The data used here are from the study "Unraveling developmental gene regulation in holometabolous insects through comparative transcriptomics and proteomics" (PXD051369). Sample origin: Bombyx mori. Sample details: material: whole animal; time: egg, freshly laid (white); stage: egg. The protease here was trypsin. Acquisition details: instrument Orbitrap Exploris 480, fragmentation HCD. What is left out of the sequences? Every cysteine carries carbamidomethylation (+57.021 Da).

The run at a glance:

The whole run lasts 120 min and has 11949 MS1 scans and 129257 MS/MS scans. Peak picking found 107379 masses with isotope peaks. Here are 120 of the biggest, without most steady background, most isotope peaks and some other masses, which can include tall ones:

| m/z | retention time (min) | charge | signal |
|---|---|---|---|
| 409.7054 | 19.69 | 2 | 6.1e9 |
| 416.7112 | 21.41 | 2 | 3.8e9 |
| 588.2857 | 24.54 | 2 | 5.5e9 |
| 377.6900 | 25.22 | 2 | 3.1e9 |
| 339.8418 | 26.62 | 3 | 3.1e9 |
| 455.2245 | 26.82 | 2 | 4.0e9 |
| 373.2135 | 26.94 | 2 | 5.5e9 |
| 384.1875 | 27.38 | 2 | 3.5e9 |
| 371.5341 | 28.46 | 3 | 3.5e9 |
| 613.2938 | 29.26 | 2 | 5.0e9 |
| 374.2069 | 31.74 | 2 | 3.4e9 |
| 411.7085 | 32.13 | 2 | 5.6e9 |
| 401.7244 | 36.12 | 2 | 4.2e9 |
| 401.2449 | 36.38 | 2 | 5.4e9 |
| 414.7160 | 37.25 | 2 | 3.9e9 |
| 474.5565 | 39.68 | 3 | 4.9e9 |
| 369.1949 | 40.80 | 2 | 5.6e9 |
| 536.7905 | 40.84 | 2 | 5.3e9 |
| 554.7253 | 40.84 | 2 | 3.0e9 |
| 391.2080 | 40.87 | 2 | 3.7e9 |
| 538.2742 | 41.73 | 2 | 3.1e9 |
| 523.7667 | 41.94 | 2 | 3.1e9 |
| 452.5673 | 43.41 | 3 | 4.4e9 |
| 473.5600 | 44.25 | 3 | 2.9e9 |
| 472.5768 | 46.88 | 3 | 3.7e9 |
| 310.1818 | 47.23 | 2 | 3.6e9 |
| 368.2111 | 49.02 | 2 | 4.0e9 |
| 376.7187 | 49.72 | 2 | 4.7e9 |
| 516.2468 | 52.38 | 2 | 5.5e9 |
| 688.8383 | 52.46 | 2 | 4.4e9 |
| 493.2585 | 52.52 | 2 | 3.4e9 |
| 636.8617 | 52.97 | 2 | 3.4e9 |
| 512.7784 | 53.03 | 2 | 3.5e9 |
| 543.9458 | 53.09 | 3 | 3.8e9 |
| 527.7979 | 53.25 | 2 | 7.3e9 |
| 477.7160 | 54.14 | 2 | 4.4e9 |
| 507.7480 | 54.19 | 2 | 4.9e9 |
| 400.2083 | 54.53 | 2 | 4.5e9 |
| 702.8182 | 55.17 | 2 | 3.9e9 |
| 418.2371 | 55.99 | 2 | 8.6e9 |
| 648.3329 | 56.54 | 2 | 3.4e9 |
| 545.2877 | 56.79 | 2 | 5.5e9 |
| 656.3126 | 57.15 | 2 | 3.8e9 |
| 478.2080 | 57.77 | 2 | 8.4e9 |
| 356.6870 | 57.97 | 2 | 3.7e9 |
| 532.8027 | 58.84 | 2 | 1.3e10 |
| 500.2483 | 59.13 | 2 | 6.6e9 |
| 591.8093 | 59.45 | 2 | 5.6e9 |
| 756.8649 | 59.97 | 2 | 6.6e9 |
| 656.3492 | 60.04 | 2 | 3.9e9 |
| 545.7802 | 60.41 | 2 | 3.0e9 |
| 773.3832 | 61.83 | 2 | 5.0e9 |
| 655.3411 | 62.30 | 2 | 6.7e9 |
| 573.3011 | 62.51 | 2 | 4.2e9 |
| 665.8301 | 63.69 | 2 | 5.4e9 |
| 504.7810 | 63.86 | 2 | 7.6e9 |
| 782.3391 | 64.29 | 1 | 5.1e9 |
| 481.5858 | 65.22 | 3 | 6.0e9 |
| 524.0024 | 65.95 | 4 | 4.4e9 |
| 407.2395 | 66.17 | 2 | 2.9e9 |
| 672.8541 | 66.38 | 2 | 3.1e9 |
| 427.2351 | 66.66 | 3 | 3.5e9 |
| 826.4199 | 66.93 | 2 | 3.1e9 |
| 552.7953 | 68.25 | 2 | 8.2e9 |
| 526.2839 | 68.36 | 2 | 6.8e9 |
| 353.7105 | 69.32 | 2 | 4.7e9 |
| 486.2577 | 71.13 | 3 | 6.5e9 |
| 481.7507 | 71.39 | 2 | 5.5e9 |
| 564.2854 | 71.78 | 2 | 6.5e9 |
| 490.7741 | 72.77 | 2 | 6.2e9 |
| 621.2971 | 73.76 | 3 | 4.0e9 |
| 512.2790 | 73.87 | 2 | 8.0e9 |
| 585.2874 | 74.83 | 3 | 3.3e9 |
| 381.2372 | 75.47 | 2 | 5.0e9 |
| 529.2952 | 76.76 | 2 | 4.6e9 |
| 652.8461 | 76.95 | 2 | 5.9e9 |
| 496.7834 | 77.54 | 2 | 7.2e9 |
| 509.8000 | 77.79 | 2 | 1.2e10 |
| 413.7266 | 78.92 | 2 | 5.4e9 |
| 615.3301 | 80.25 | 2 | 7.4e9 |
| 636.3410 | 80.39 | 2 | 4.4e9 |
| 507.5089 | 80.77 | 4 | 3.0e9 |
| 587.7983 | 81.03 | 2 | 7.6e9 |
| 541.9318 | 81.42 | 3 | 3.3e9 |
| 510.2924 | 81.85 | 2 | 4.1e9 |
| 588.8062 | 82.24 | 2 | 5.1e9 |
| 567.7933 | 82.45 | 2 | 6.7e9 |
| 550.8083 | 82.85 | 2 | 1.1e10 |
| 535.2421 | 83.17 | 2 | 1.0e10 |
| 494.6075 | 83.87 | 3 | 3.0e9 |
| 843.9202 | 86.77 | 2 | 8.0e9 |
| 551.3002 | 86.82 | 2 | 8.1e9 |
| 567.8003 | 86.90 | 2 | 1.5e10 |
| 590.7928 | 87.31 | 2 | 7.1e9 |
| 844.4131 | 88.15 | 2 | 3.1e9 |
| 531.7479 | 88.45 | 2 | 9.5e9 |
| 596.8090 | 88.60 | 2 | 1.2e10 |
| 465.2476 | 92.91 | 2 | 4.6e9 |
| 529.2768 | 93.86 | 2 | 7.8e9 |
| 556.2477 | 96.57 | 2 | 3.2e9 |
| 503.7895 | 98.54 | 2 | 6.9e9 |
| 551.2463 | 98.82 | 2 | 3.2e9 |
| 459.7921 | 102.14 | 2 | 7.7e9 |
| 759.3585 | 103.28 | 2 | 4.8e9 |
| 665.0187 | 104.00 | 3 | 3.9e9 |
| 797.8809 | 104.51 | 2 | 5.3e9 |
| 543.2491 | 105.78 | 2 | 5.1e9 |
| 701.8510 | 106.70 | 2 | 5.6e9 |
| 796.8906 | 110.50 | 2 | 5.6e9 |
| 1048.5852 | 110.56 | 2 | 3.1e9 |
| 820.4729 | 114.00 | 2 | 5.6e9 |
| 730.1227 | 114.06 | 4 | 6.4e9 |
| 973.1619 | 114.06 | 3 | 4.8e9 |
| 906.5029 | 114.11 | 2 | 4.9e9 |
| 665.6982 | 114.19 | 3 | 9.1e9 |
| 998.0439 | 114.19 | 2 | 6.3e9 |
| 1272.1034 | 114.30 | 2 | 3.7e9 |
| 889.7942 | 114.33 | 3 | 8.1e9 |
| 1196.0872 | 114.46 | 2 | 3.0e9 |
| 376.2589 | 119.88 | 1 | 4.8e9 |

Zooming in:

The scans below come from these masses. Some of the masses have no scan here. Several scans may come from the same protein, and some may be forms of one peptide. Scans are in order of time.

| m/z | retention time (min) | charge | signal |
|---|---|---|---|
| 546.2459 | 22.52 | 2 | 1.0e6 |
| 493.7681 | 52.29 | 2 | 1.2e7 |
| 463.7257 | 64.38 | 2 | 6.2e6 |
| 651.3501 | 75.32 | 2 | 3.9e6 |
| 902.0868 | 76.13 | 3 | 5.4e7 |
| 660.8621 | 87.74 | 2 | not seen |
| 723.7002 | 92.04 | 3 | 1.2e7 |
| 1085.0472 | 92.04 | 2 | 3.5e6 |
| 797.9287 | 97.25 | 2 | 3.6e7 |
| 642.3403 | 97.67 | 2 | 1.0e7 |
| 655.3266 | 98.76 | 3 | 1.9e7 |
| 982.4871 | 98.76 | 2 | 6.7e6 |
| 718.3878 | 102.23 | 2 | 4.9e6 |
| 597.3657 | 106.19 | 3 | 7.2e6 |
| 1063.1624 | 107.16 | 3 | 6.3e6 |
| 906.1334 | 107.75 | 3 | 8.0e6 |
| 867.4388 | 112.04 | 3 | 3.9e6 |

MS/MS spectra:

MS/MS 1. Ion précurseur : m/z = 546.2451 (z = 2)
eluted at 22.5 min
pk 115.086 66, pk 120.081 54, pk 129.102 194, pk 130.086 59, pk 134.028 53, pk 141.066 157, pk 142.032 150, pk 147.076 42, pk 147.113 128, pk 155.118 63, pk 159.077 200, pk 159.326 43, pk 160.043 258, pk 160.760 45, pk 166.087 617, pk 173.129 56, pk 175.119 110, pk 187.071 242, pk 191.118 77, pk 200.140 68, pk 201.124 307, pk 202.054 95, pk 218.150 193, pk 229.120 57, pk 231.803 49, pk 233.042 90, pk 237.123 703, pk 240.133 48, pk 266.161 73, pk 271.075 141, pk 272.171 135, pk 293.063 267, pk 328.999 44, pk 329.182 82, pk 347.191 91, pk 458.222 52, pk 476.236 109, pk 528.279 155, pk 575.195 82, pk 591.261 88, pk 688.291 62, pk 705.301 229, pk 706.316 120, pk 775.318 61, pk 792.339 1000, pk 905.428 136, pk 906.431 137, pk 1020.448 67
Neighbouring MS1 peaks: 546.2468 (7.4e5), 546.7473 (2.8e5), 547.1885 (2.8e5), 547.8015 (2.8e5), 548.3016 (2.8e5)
Ion assignments:
147.11	y1 +K
218.15	y2 +A
347.19	y3 +E
476.24	y4 +E
591.26	y5 +D
705.30	y6 +N
792.34	y7 +S
905.43	y8 +I
1020.45	y9 +D
187.07	b2 +AD
129.10	y1-H2O
130.09	y1-NH3
200.14	y2-H2O
201.12	y2-NH3
329.18	y3-H2O
458.22	y4-H2O
775.32	y7-NH3
159.08	a2
229.12	internal DI
906.43	y8 M+1
Leading candidate: ADISNDEEAK
ID confidence: 99%
From: Ketoreductase domain-containing protein (A0A8R2GDF4)

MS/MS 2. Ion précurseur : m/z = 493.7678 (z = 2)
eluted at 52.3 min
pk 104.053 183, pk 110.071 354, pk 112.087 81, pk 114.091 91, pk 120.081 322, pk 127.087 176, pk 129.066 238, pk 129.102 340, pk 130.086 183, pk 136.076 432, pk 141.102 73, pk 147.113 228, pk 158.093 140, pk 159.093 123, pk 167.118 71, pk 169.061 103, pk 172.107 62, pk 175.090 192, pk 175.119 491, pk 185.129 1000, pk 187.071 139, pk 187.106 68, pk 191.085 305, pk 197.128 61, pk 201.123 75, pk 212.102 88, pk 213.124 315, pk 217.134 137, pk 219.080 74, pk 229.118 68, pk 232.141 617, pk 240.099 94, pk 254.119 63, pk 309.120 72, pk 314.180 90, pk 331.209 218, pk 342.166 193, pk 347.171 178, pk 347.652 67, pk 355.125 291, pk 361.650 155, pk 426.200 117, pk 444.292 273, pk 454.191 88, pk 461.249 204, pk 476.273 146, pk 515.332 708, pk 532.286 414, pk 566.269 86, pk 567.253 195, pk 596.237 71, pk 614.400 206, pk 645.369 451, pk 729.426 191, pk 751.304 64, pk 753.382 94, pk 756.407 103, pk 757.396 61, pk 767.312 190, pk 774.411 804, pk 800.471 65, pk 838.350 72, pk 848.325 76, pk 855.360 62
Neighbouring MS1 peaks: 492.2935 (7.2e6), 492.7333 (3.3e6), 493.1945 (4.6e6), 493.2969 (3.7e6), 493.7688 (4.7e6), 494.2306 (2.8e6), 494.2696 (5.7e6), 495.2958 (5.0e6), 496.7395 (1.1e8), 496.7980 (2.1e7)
Ion assignments:
175.12	y1 +R
232.14	y2 +G
331.21	y3 +V
444.29	y4 +I
515.33	y5 +A
614.40	y6 +V
729.43	y7 +D
800.47	y8 +A
187.07	b2 +EG
158.09	y1-NH3
314.18	y3-NH3
169.06	b2-H2O
240.10	b3-H2O
355.13	b4-H2O
454.19	b5-H2O
112.09	Imm-R-NH3
Leading candidate: EGADVAIVGR
ID confidence: 99%
From: Ketoreductase domain-containing protein (A0A8R2GDF4)

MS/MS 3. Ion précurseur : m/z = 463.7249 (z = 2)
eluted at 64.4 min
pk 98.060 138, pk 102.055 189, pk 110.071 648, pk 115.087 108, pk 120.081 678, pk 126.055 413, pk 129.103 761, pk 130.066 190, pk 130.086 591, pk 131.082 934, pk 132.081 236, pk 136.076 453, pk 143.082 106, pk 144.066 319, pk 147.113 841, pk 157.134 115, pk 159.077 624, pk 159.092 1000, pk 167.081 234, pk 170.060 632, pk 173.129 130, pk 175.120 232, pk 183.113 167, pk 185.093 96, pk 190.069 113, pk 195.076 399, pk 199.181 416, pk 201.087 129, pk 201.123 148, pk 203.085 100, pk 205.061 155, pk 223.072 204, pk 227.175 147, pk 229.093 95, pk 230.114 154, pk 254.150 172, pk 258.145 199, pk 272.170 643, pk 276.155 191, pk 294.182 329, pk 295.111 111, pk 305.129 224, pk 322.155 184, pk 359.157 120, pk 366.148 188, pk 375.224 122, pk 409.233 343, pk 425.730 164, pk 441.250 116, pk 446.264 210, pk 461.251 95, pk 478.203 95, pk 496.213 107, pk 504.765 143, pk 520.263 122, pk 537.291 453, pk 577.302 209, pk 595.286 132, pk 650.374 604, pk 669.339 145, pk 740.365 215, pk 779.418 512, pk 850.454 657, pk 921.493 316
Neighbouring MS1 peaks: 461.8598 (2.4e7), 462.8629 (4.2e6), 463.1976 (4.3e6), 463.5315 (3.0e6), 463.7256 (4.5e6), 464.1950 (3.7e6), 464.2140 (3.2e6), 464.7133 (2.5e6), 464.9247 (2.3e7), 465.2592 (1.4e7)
Ion assignments:
147.11	y1 +K
276.16	y2 +E
375.22	y3 +V
446.26	y4 +A
577.30	y5 +M
740.37	y6 +Y
129.10	y1-H2O
130.09	y1-NH3
258.15	y2-H2O
322.16	a2
366.15	internal YMA
102.06	Imm-E
136.08	Imm-Y
159.09	Imm-W
Leading candidate: WYMAVEK
ID confidence: 99%
From: Neutral ceramidase (A0A8R2HNY3)

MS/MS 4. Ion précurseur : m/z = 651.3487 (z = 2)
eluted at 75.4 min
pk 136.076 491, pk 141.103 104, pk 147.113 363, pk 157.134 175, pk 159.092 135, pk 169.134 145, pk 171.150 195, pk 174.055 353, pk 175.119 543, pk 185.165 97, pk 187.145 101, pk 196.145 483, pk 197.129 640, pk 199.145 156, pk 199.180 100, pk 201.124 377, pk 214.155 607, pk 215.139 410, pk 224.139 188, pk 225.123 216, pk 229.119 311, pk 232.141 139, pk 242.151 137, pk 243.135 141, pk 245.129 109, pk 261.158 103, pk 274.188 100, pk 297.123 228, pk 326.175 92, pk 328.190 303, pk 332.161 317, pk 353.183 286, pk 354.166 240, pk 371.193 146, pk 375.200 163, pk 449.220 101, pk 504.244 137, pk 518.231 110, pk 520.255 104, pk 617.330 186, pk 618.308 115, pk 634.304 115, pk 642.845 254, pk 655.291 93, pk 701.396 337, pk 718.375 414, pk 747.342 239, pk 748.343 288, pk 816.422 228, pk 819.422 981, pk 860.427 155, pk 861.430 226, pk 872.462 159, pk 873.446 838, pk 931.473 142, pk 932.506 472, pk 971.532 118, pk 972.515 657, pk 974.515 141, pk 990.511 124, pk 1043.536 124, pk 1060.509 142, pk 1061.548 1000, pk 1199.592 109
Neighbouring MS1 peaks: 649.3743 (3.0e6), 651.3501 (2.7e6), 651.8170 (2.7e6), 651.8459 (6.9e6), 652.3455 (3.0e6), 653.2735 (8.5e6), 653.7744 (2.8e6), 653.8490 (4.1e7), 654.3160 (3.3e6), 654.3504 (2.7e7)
Ion assignments:
147.11	y1 +K
261.16	y2 +N
449.22	y4 +GM
520.26	y5 +A
634.30	y6 +N
748.34	y7 +N
861.43	y8 +I
974.52	y9 +L
229.12	b2 +LD
328.19	b3 +V
201.12	a2
642.85	parent-NH3++
Leading candidate: LDVLINNAGMNK
ID confidence: 99%
From: Ketoreductase domain-containing protein (A0A8R2GDF4)

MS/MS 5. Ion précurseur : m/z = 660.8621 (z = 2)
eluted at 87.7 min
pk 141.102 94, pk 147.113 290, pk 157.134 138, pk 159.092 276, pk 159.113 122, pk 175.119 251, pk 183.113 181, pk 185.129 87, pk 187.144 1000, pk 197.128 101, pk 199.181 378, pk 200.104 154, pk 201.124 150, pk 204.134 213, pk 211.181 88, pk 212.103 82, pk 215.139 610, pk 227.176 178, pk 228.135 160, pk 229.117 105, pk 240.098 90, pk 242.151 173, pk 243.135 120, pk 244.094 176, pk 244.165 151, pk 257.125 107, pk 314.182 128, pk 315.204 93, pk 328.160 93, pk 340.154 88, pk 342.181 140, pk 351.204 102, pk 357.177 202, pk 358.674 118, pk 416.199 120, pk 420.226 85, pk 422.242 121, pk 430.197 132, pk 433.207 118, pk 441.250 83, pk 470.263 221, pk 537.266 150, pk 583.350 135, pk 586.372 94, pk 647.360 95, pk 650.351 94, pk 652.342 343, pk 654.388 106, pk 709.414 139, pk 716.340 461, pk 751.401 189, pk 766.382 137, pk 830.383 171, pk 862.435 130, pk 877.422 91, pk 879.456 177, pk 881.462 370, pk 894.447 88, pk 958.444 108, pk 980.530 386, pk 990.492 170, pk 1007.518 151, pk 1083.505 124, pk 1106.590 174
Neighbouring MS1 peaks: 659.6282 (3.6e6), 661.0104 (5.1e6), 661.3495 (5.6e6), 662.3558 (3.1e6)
Ion assignments:
147.11	y1 +K
204.13	y2 +G
351.20	y3 +F
422.24	y4 +A
537.27	y5 +D
650.35	y6 +I
751.40	y7 +T
879.46	y8 +Q
1007.52	y9 +Q
1106.59	y10 +V
215.14	b2 +TI
862.44	y8-NH3
990.49	y9-NH3
197.13	b2-H2O
187.14	a2
652.34	parent-NH3++
Leading candidate: TIVQQTIDAFGK
ID confidence: 99%
From: Ketoreductase domain-containing protein (A0A8R2GDF4)
Likely also present: ILQDIAQQLQNPNNM[Oxidation]PK (3+), giving b2 227.18, y2 244.17, b4 470.26, y6 716.34, y7 830.38, y8 958.44

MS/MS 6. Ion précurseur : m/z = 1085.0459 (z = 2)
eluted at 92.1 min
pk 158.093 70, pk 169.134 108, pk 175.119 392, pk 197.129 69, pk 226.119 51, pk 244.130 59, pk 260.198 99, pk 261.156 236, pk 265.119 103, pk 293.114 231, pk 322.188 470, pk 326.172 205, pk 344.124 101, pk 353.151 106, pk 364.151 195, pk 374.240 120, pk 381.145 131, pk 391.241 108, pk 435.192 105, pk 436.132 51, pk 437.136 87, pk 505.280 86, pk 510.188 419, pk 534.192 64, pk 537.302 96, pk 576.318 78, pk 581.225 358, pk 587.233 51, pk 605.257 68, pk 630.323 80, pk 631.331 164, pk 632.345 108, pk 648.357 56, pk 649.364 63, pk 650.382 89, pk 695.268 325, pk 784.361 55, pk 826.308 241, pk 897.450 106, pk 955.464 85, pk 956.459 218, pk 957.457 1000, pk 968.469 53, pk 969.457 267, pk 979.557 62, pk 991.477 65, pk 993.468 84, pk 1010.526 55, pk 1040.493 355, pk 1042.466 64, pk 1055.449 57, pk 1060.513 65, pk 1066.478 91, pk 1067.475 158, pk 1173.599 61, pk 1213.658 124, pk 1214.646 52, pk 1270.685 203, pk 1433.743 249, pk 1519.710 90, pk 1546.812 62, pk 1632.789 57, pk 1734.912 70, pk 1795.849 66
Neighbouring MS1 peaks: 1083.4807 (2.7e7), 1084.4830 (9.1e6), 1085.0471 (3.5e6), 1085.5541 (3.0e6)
Ion assignments:
261.16	y2 +NK
374.24	y3 +L
537.30	y4 +Y
650.38	y5 +I
979.56	y8 +TLD
1213.66	y10 +PH
1270.69	y11 +G
1433.74	y12 +Y
1546.81	y13 +I
1734.91	y15 +ST
293.11	b2 +YE
364.15	b3 +A
435.19	b4 +A
1519.71	b14
1632.79	b15 +I
1795.85	b16 +Y
244.13	y2-NH3
605.26	b6-H2O
265.12	a2
Leading candidate: YEAASTIYGPHTLDIYLNK
ID confidence: 99%
From: Neutral ceramidase (A0A8R2HNY3)

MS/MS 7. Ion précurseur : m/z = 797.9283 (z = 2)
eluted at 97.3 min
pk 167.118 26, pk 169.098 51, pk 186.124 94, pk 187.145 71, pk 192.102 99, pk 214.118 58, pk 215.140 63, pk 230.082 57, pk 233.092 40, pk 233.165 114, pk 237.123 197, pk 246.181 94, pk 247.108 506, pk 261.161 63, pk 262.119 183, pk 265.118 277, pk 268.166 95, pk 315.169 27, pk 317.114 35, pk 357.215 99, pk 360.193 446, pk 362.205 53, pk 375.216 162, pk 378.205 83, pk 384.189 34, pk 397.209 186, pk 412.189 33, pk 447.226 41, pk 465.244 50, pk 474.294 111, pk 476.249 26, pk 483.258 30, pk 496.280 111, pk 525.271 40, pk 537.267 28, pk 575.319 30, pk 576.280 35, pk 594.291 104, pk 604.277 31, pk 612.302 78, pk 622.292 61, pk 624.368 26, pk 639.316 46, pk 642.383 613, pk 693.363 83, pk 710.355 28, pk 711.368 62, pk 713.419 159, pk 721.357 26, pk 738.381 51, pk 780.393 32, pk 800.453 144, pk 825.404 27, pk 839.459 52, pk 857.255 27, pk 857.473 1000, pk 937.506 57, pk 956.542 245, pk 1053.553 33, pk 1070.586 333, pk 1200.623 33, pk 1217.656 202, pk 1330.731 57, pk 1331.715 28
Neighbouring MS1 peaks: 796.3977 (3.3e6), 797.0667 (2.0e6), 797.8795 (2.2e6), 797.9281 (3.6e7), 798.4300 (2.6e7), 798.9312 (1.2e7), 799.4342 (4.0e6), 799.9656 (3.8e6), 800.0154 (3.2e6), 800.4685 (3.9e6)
Ion assignments:
246.18	y2 +VK
474.29	y4 +VE
642.38	y6 +PA
713.42	y7 +A
357.22	y7++
800.45	y8 +S
857.47	y9 +G
956.54	y10 +V
1070.59	y11 +N
1217.66	y12 +F
1330.73	y13 +L
265.12	b2 +YT
378.21	b3 +L
525.27	b4 +F
639.32	b5 +N
738.38	b6 +V
624.37	y6-H2O
839.46	y9-H2O
1053.55	y11-NH3
1200.62	y12-NH3
247.11	b2-H2O
360.19	b3-H2O
622.29	b5-NH3
721.36	b6-NH3
237.12	a2
169.10	internal AP
186.12	internal NV-CO
187.15	internal TL-CO
214.12	internal NV
215.14	internal TL
233.17	internal LF-CO
261.16	internal LF
262.12	internal FN
268.17	internal PAV
315.17	internal VGSA
362.21	internal TLF
397.21	internal PAVE
476.25	internal TLFN
496.28	internal PAVEV
Leading candidate: YTLFNVGSAPAVEVK
ID confidence: 99%
From: Translocon-associated protein subunit beta (732862, Q2F5V9)

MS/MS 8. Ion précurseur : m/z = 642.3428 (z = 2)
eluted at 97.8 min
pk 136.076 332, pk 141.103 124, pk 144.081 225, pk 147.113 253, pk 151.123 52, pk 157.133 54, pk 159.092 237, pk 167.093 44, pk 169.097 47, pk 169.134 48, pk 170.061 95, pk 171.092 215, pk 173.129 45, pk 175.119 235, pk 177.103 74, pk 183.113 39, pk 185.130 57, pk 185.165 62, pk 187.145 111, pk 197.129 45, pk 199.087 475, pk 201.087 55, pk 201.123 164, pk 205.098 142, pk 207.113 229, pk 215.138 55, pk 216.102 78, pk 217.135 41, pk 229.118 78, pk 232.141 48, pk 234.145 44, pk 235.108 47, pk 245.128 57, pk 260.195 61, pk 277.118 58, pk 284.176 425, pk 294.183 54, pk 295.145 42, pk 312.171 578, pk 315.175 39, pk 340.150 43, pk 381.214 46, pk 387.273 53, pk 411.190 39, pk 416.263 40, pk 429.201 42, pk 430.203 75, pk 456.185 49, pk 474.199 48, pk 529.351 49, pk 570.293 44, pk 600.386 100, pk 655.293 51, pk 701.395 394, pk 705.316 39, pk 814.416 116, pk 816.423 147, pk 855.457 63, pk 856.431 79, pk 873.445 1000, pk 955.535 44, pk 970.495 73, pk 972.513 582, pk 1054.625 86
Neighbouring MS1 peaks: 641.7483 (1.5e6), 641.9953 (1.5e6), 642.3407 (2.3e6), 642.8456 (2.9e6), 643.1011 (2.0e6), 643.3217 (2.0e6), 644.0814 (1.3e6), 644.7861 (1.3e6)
Ion assignments: no assignments
Leading candidate: no confident match

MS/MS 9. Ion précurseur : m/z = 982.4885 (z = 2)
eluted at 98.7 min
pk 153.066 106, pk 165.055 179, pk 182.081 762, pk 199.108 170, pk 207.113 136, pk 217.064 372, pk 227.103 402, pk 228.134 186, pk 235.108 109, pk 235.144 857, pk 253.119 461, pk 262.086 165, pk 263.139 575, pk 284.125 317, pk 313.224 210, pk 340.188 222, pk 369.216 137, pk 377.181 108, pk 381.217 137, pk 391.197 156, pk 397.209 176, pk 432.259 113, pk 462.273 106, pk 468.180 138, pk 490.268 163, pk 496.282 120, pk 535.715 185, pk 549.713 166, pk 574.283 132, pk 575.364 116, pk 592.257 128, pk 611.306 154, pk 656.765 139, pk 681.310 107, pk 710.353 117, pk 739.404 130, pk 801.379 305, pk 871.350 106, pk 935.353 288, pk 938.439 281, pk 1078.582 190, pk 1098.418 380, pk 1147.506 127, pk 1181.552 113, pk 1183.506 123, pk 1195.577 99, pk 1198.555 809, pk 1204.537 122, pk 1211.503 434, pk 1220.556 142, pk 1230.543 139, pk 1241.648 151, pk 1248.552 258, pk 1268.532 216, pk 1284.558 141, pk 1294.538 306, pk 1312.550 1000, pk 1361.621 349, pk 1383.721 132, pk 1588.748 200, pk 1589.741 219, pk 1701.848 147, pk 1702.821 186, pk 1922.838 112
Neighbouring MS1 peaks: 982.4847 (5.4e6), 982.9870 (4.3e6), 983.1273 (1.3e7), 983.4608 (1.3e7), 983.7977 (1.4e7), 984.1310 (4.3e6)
Ion assignments:
381.22	y3 +SFK
801.38	y7
938.44	y8 +H
1198.56	y10 +PY
1361.62	y11 +Y
681.31	y11++
1588.75	y14 +GGI
263.14	b2 +YV
490.27	b5 +LGG
235.14	a2
462.27	a5
228.13	internal LGG
391.20	internal GGIY
1589.74	y14 M+1
Leading candidate: YVLGGIYPYHGFTDSFK
ID confidence: 99%
From: Neutral ceramidase (A0A8R2HNY3)

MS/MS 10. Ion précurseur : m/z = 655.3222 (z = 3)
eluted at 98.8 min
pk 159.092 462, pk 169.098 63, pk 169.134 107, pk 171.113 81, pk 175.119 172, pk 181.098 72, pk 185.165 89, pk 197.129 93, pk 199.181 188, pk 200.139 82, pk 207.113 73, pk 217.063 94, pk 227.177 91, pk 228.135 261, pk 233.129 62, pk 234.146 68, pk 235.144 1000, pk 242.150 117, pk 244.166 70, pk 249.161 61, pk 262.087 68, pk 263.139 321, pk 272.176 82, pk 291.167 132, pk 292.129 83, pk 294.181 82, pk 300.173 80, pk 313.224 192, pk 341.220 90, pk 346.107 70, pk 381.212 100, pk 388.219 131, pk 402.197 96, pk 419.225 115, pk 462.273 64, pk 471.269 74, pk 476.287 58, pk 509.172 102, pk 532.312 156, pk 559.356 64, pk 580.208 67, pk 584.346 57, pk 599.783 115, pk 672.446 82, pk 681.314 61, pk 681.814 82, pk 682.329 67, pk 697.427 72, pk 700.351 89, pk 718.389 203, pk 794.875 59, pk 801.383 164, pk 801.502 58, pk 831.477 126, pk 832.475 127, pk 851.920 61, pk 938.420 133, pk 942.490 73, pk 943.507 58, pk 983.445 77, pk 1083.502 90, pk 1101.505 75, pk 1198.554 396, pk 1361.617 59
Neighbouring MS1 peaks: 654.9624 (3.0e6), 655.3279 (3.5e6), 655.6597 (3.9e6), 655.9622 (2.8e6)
Same neutral mass as scan 9, in a different charge state and at about the same time. The peaks in common include scan 9's b2, y3, y7, y8, y10, y11 and y11++.
Ion assignments:
294.18	y2 +FK
381.21	y3 +S
801.38	y7
938.42	y8 +H
1101.51	y9 +Y
1198.55	y10 +P
599.78	y10++
1361.62	y11 +Y
681.31	y11++
794.88	y14++ +GGI
263.14	b2 +YV
1083.50	y9-H2O
235.14	a2
228.14	internal LGG
341.22	internal LGGI
681.81	y11++ M+1
Leading candidate: YVLGGIYPYHGFTDSFK
ID confidence: 99%
From: Neutral ceramidase (A0A8R2HNY3)

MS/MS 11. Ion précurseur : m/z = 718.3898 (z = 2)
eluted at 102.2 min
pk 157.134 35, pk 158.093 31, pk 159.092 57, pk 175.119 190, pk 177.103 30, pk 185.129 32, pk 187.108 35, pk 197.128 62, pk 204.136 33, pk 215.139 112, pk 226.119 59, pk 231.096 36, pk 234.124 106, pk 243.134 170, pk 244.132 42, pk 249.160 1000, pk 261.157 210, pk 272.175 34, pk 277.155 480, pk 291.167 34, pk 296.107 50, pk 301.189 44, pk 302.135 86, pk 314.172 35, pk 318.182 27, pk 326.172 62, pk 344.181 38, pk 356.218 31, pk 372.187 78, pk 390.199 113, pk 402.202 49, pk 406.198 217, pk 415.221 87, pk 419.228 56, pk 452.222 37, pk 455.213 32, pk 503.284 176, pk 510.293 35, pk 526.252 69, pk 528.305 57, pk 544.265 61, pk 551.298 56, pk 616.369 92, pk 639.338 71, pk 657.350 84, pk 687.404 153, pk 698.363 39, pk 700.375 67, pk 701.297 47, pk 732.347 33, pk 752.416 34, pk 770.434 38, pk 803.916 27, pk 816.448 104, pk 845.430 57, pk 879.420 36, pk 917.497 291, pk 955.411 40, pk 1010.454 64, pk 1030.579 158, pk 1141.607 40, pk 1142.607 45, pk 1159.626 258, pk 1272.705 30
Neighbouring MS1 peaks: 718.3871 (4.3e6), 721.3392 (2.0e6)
Ion assignments:
261.16	y2 +NK
390.20	y3 +E
503.28	y4 +L
616.37	y5 +L
687.40	y6 +A
816.45	y7 +E
917.50	y8 +T
1030.58	y9 +L
1159.63	y10 +E
1272.71	y11 +L
277.16	b2 +YL
406.20	b3 +E
244.13	y2-NH3
372.19	y3-H2O
1141.61	y10-H2O
1142.61	y10-NH3
249.16	a2
157.13	internal AL-CO
185.13	internal AL
197.13	internal LT-H2O
215.14	internal LT
243.13	internal LE
302.14	internal TEA
314.17	internal EAL
326.17	internal ELT-H2O
344.18	internal ELT
356.22	internal LEL
415.22	internal LTEA
Leading candidate: YLELTEALLENK
ID confidence: 99%
From: Neutral ceramidase (A0A8R2HNY3)

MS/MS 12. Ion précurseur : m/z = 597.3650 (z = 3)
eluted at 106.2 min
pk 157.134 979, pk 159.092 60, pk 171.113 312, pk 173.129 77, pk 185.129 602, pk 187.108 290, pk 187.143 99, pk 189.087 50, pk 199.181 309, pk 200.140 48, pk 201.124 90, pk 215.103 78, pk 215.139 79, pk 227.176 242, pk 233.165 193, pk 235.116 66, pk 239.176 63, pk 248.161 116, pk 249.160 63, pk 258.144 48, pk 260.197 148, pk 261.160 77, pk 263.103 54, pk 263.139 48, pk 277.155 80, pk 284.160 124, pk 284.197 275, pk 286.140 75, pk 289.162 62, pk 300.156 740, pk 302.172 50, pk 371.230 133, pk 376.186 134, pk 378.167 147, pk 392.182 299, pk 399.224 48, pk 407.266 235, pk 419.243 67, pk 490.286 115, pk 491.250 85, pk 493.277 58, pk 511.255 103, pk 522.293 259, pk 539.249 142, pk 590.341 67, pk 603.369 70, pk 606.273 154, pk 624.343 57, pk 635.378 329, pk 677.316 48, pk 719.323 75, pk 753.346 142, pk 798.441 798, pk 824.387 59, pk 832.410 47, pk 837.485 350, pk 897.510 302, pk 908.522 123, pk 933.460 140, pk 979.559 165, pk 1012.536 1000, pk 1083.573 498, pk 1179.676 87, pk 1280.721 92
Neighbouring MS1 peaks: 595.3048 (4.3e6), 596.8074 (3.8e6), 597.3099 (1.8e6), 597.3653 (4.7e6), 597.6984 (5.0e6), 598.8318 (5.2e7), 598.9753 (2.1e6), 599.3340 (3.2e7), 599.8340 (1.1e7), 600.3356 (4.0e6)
Ion assignments:
248.16	y2 +TK
490.29	y4 +IE
603.37	y5 +L
837.49	y7 +PH
419.24	y7++
908.52	y8 +A
979.56	y9 +A
1179.68	y11 +SL
590.34	y11++
1280.72	y12 +T
171.11	b2 +AV
284.20	b3 +I
Leading candidate: AVILITSLAAPHLIETK
ID confidence: 99%
From: Ketoreductase domain-containing protein (A0A8R2GDF4)

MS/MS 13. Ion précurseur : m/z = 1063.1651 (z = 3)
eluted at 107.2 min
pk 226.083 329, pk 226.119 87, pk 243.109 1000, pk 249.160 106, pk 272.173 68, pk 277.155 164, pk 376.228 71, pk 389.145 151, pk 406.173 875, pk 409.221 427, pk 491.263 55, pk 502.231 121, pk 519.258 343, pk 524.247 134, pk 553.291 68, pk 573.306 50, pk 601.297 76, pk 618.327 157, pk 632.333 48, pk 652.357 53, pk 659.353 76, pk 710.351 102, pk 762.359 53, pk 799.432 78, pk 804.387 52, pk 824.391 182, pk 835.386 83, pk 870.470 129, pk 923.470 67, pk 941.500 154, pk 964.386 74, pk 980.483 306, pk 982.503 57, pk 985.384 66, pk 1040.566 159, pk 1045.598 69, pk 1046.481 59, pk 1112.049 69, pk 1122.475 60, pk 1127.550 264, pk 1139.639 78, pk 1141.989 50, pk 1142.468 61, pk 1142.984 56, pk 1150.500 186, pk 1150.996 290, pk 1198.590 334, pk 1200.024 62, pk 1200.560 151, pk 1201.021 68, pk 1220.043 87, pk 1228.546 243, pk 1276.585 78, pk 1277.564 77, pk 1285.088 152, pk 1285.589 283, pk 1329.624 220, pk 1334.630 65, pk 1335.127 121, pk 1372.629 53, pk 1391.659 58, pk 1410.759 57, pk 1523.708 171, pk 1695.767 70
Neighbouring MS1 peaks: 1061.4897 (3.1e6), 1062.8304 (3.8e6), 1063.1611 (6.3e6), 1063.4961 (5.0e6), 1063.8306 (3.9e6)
Ion assignments:
272.17	y2 +PR
553.29	y5 +SGH
652.36	y6 +V
799.43	y7 +F
870.47	y8 +A
941.50	y9 +A
1040.57	y10 +V
1139.64	y11 +V
1410.76	y14 +GDV
1112.05	y21++
964.39	b8
Leading candidate: EFGDCVQQPQSSYSYGDVVVAAFVSGHPR picked at isotope +1
ID confidence: 90%
From: Neutral ceramidase (A0A8R2HNY3)

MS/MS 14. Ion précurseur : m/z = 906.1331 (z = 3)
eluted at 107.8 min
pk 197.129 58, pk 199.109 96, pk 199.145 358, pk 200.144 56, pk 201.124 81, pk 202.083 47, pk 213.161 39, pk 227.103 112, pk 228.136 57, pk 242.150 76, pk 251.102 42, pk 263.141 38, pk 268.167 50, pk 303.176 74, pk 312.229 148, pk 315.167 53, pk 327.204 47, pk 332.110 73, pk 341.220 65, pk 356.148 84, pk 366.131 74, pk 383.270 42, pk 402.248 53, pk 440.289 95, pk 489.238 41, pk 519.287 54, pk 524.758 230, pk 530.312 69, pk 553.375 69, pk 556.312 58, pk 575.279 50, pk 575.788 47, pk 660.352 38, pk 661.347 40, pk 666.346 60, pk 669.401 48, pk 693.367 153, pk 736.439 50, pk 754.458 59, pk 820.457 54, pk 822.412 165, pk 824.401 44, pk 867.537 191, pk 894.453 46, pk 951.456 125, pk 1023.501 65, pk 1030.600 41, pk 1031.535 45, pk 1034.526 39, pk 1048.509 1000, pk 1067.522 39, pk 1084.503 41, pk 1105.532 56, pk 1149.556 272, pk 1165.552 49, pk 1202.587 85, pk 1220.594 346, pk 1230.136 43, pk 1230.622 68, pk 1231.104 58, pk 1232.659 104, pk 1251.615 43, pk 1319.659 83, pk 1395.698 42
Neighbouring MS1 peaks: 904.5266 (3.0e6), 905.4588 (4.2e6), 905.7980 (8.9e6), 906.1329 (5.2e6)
Ion assignments:
303.18	y2 +QR
402.25	y3 +V
530.31	y4 +Q
693.37	y5 +Y
822.41	y6 +E
951.46	y7 +E
1048.51	y8 +P
524.76	y8++
1149.56	y9 +T
575.28	y9++
1220.59	y10 +A
1319.66	y11 +V
199.15	b2 +VV
312.23	b3 +I
383.27	b4 +A
440.29	b5 +G
553.38	b6 +L
754.46	b8 +SN
867.54	b9 +I
1030.60	b10 +Y
1232.66	b12 +SD
1395.70	b13 +Y
1202.59	y10-H2O
736.44	b8-H2O
199.11	internal TP
201.12	internal LS
202.08	internal SN
213.16	internal VI
227.10	internal PE
228.14	internal NI
242.15	internal IAG
251.10	internal YS
263.14	internal YV
315.17	internal LSN
341.22	internal VIAG
356.15	internal PEE
366.13	internal YSD
Leading candidate: VVIAGLSNIYSDYVATPEEYQVQR picked at isotope +2
ID confidence: 99%
From: Neutral ceramidase (A0A8R2HNY3)

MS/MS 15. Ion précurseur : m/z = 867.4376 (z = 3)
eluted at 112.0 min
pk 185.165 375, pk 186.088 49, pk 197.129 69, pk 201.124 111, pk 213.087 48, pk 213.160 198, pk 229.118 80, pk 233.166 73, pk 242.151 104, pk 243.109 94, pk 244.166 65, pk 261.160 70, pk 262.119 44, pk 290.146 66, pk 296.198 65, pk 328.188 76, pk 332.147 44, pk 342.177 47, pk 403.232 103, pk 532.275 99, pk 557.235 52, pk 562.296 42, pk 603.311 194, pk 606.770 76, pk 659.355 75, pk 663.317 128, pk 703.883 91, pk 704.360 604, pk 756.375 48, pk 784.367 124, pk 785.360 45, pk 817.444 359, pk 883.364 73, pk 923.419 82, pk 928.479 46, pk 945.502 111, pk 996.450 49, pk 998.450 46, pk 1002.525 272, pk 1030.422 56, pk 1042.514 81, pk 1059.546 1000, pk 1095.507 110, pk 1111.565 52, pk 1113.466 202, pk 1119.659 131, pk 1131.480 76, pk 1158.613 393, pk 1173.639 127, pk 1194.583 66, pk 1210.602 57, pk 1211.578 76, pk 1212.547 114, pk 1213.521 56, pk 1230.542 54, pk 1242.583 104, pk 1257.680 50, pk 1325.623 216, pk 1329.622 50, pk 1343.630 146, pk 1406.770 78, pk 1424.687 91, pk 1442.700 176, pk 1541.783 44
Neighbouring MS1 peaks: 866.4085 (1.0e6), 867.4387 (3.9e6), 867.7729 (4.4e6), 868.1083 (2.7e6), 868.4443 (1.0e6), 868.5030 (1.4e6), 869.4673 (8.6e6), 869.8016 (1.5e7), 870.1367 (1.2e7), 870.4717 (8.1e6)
Ion assignments:
290.15	y2 +DR
403.23	y3 +I
532.28	y4 +E
603.31	y5 +A
704.36	y6 +T
817.44	y7 +L
945.50	y8 +Q
1002.53	y9 +G
1059.55	y10 +G
1158.61	y11 +V
1257.68	y12 +V
1194.58	y22++
213.16	b2 +LV
328.19	b3 +D
784.37	b7
996.45	b9 +PD
1095.51	b10 +V
1242.58	b11 +F
1343.63	b12 +T
1442.70	b13 +V
928.48	y8-NH3
1042.51	y10-NH3
1325.62	b12-H2O
663.32	b12-H2O++
1424.69	b13-H2O
185.17	a2
756.38	a7
186.09	internal GQ
201.12	internal TV
213.09	internal PD
229.12	internal ID
242.15	internal QL
243.11	internal GGQ
342.18	internal VGGQ
Leading candidate: LVDN[Deamidated]GFHPDVFTVVGGQLTAEIDR
ID confidence: 95%
From: Translocon-associated protein subunit beta (732862, Q2F5V9)

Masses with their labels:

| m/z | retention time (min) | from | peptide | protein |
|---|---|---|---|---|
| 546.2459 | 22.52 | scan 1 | ADISNDEEAK | Ketoreductase domain-containing protein (A0A8R2GDF4) |
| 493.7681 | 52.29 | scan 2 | EGADVAIVGR | Ketoreductase domain-containing protein (A0A8R2GDF4) |
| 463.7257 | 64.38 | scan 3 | WYMAVEK | Neutral ceramidase (A0A8R2HNY3) |
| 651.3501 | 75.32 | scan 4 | LDVLINNAGMNK | Ketoreductase domain-containing protein (A0A8R2GDF4) |
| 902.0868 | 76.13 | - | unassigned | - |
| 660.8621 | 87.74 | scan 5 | TIVQQTIDAFGK | Ketoreductase domain-containing protein (A0A8R2GDF4) |
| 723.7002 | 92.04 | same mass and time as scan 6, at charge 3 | YEAASTIYGPHTLDIYLNK | Neutral ceramidase (A0A8R2HNY3) |
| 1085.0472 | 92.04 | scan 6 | YEAASTIYGPHTLDIYLNK | Neutral ceramidase (A0A8R2HNY3) |
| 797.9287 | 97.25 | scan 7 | YTLFNVGSAPAVEVK | Translocon-associated protein subunit beta (Q2F5V9) |
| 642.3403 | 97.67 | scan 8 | unassigned | - |
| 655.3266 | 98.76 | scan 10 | YVLGGIYPYHGFTDSFK | Neutral ceramidase (A0A8R2HNY3) |
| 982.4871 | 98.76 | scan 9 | YVLGGIYPYHGFTDSFK | Neutral ceramidase (A0A8R2HNY3) |
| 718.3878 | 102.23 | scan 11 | YLELTEALLENK | Neutral ceramidase (A0A8R2HNY3) |
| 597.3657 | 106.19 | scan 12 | AVILITSLAAPHLIETK | Ketoreductase domain-containing protein (A0A8R2GDF4) |
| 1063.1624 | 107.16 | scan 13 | EFGDCVQQPQSSYSYGDVVVAAFVSGHPR picked at isotope +1 | Neutral ceramidase (A0A8R2HNY3) |
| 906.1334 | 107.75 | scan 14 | VVIAGLSNIYSDYVATPEEYQVQR picked at isotope +2 | Neutral ceramidase (A0A8R2HNY3) |
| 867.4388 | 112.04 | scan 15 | LVDN[Deamidated]GFHPDVFTVVGGQLTAEIDR | Translocon-associated protein subunit beta (Q2F5V9) |

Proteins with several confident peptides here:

- Scans 1, 2, 4, 5 and 12: 5 peptides of Ketoreductase domain-containing protein (A0A8R2GDF4). These scans cover residues 28-37, 61-94 and 117-133 of its 250 residues.
- Scans 3, 6, 9, 10, 11, 13 and 14: 6 peptides of Neutral ceramidase (A0A8R2HNY3). These scans cover residues 491-545, 577-605, 613-619 and 680-696 of its 698 residues.
- Scans 7 and 15: 2 peptides of Translocon-associated protein subunit beta (732862, Q2F5V9). These scans cover residues 48-86 of its 190 residues.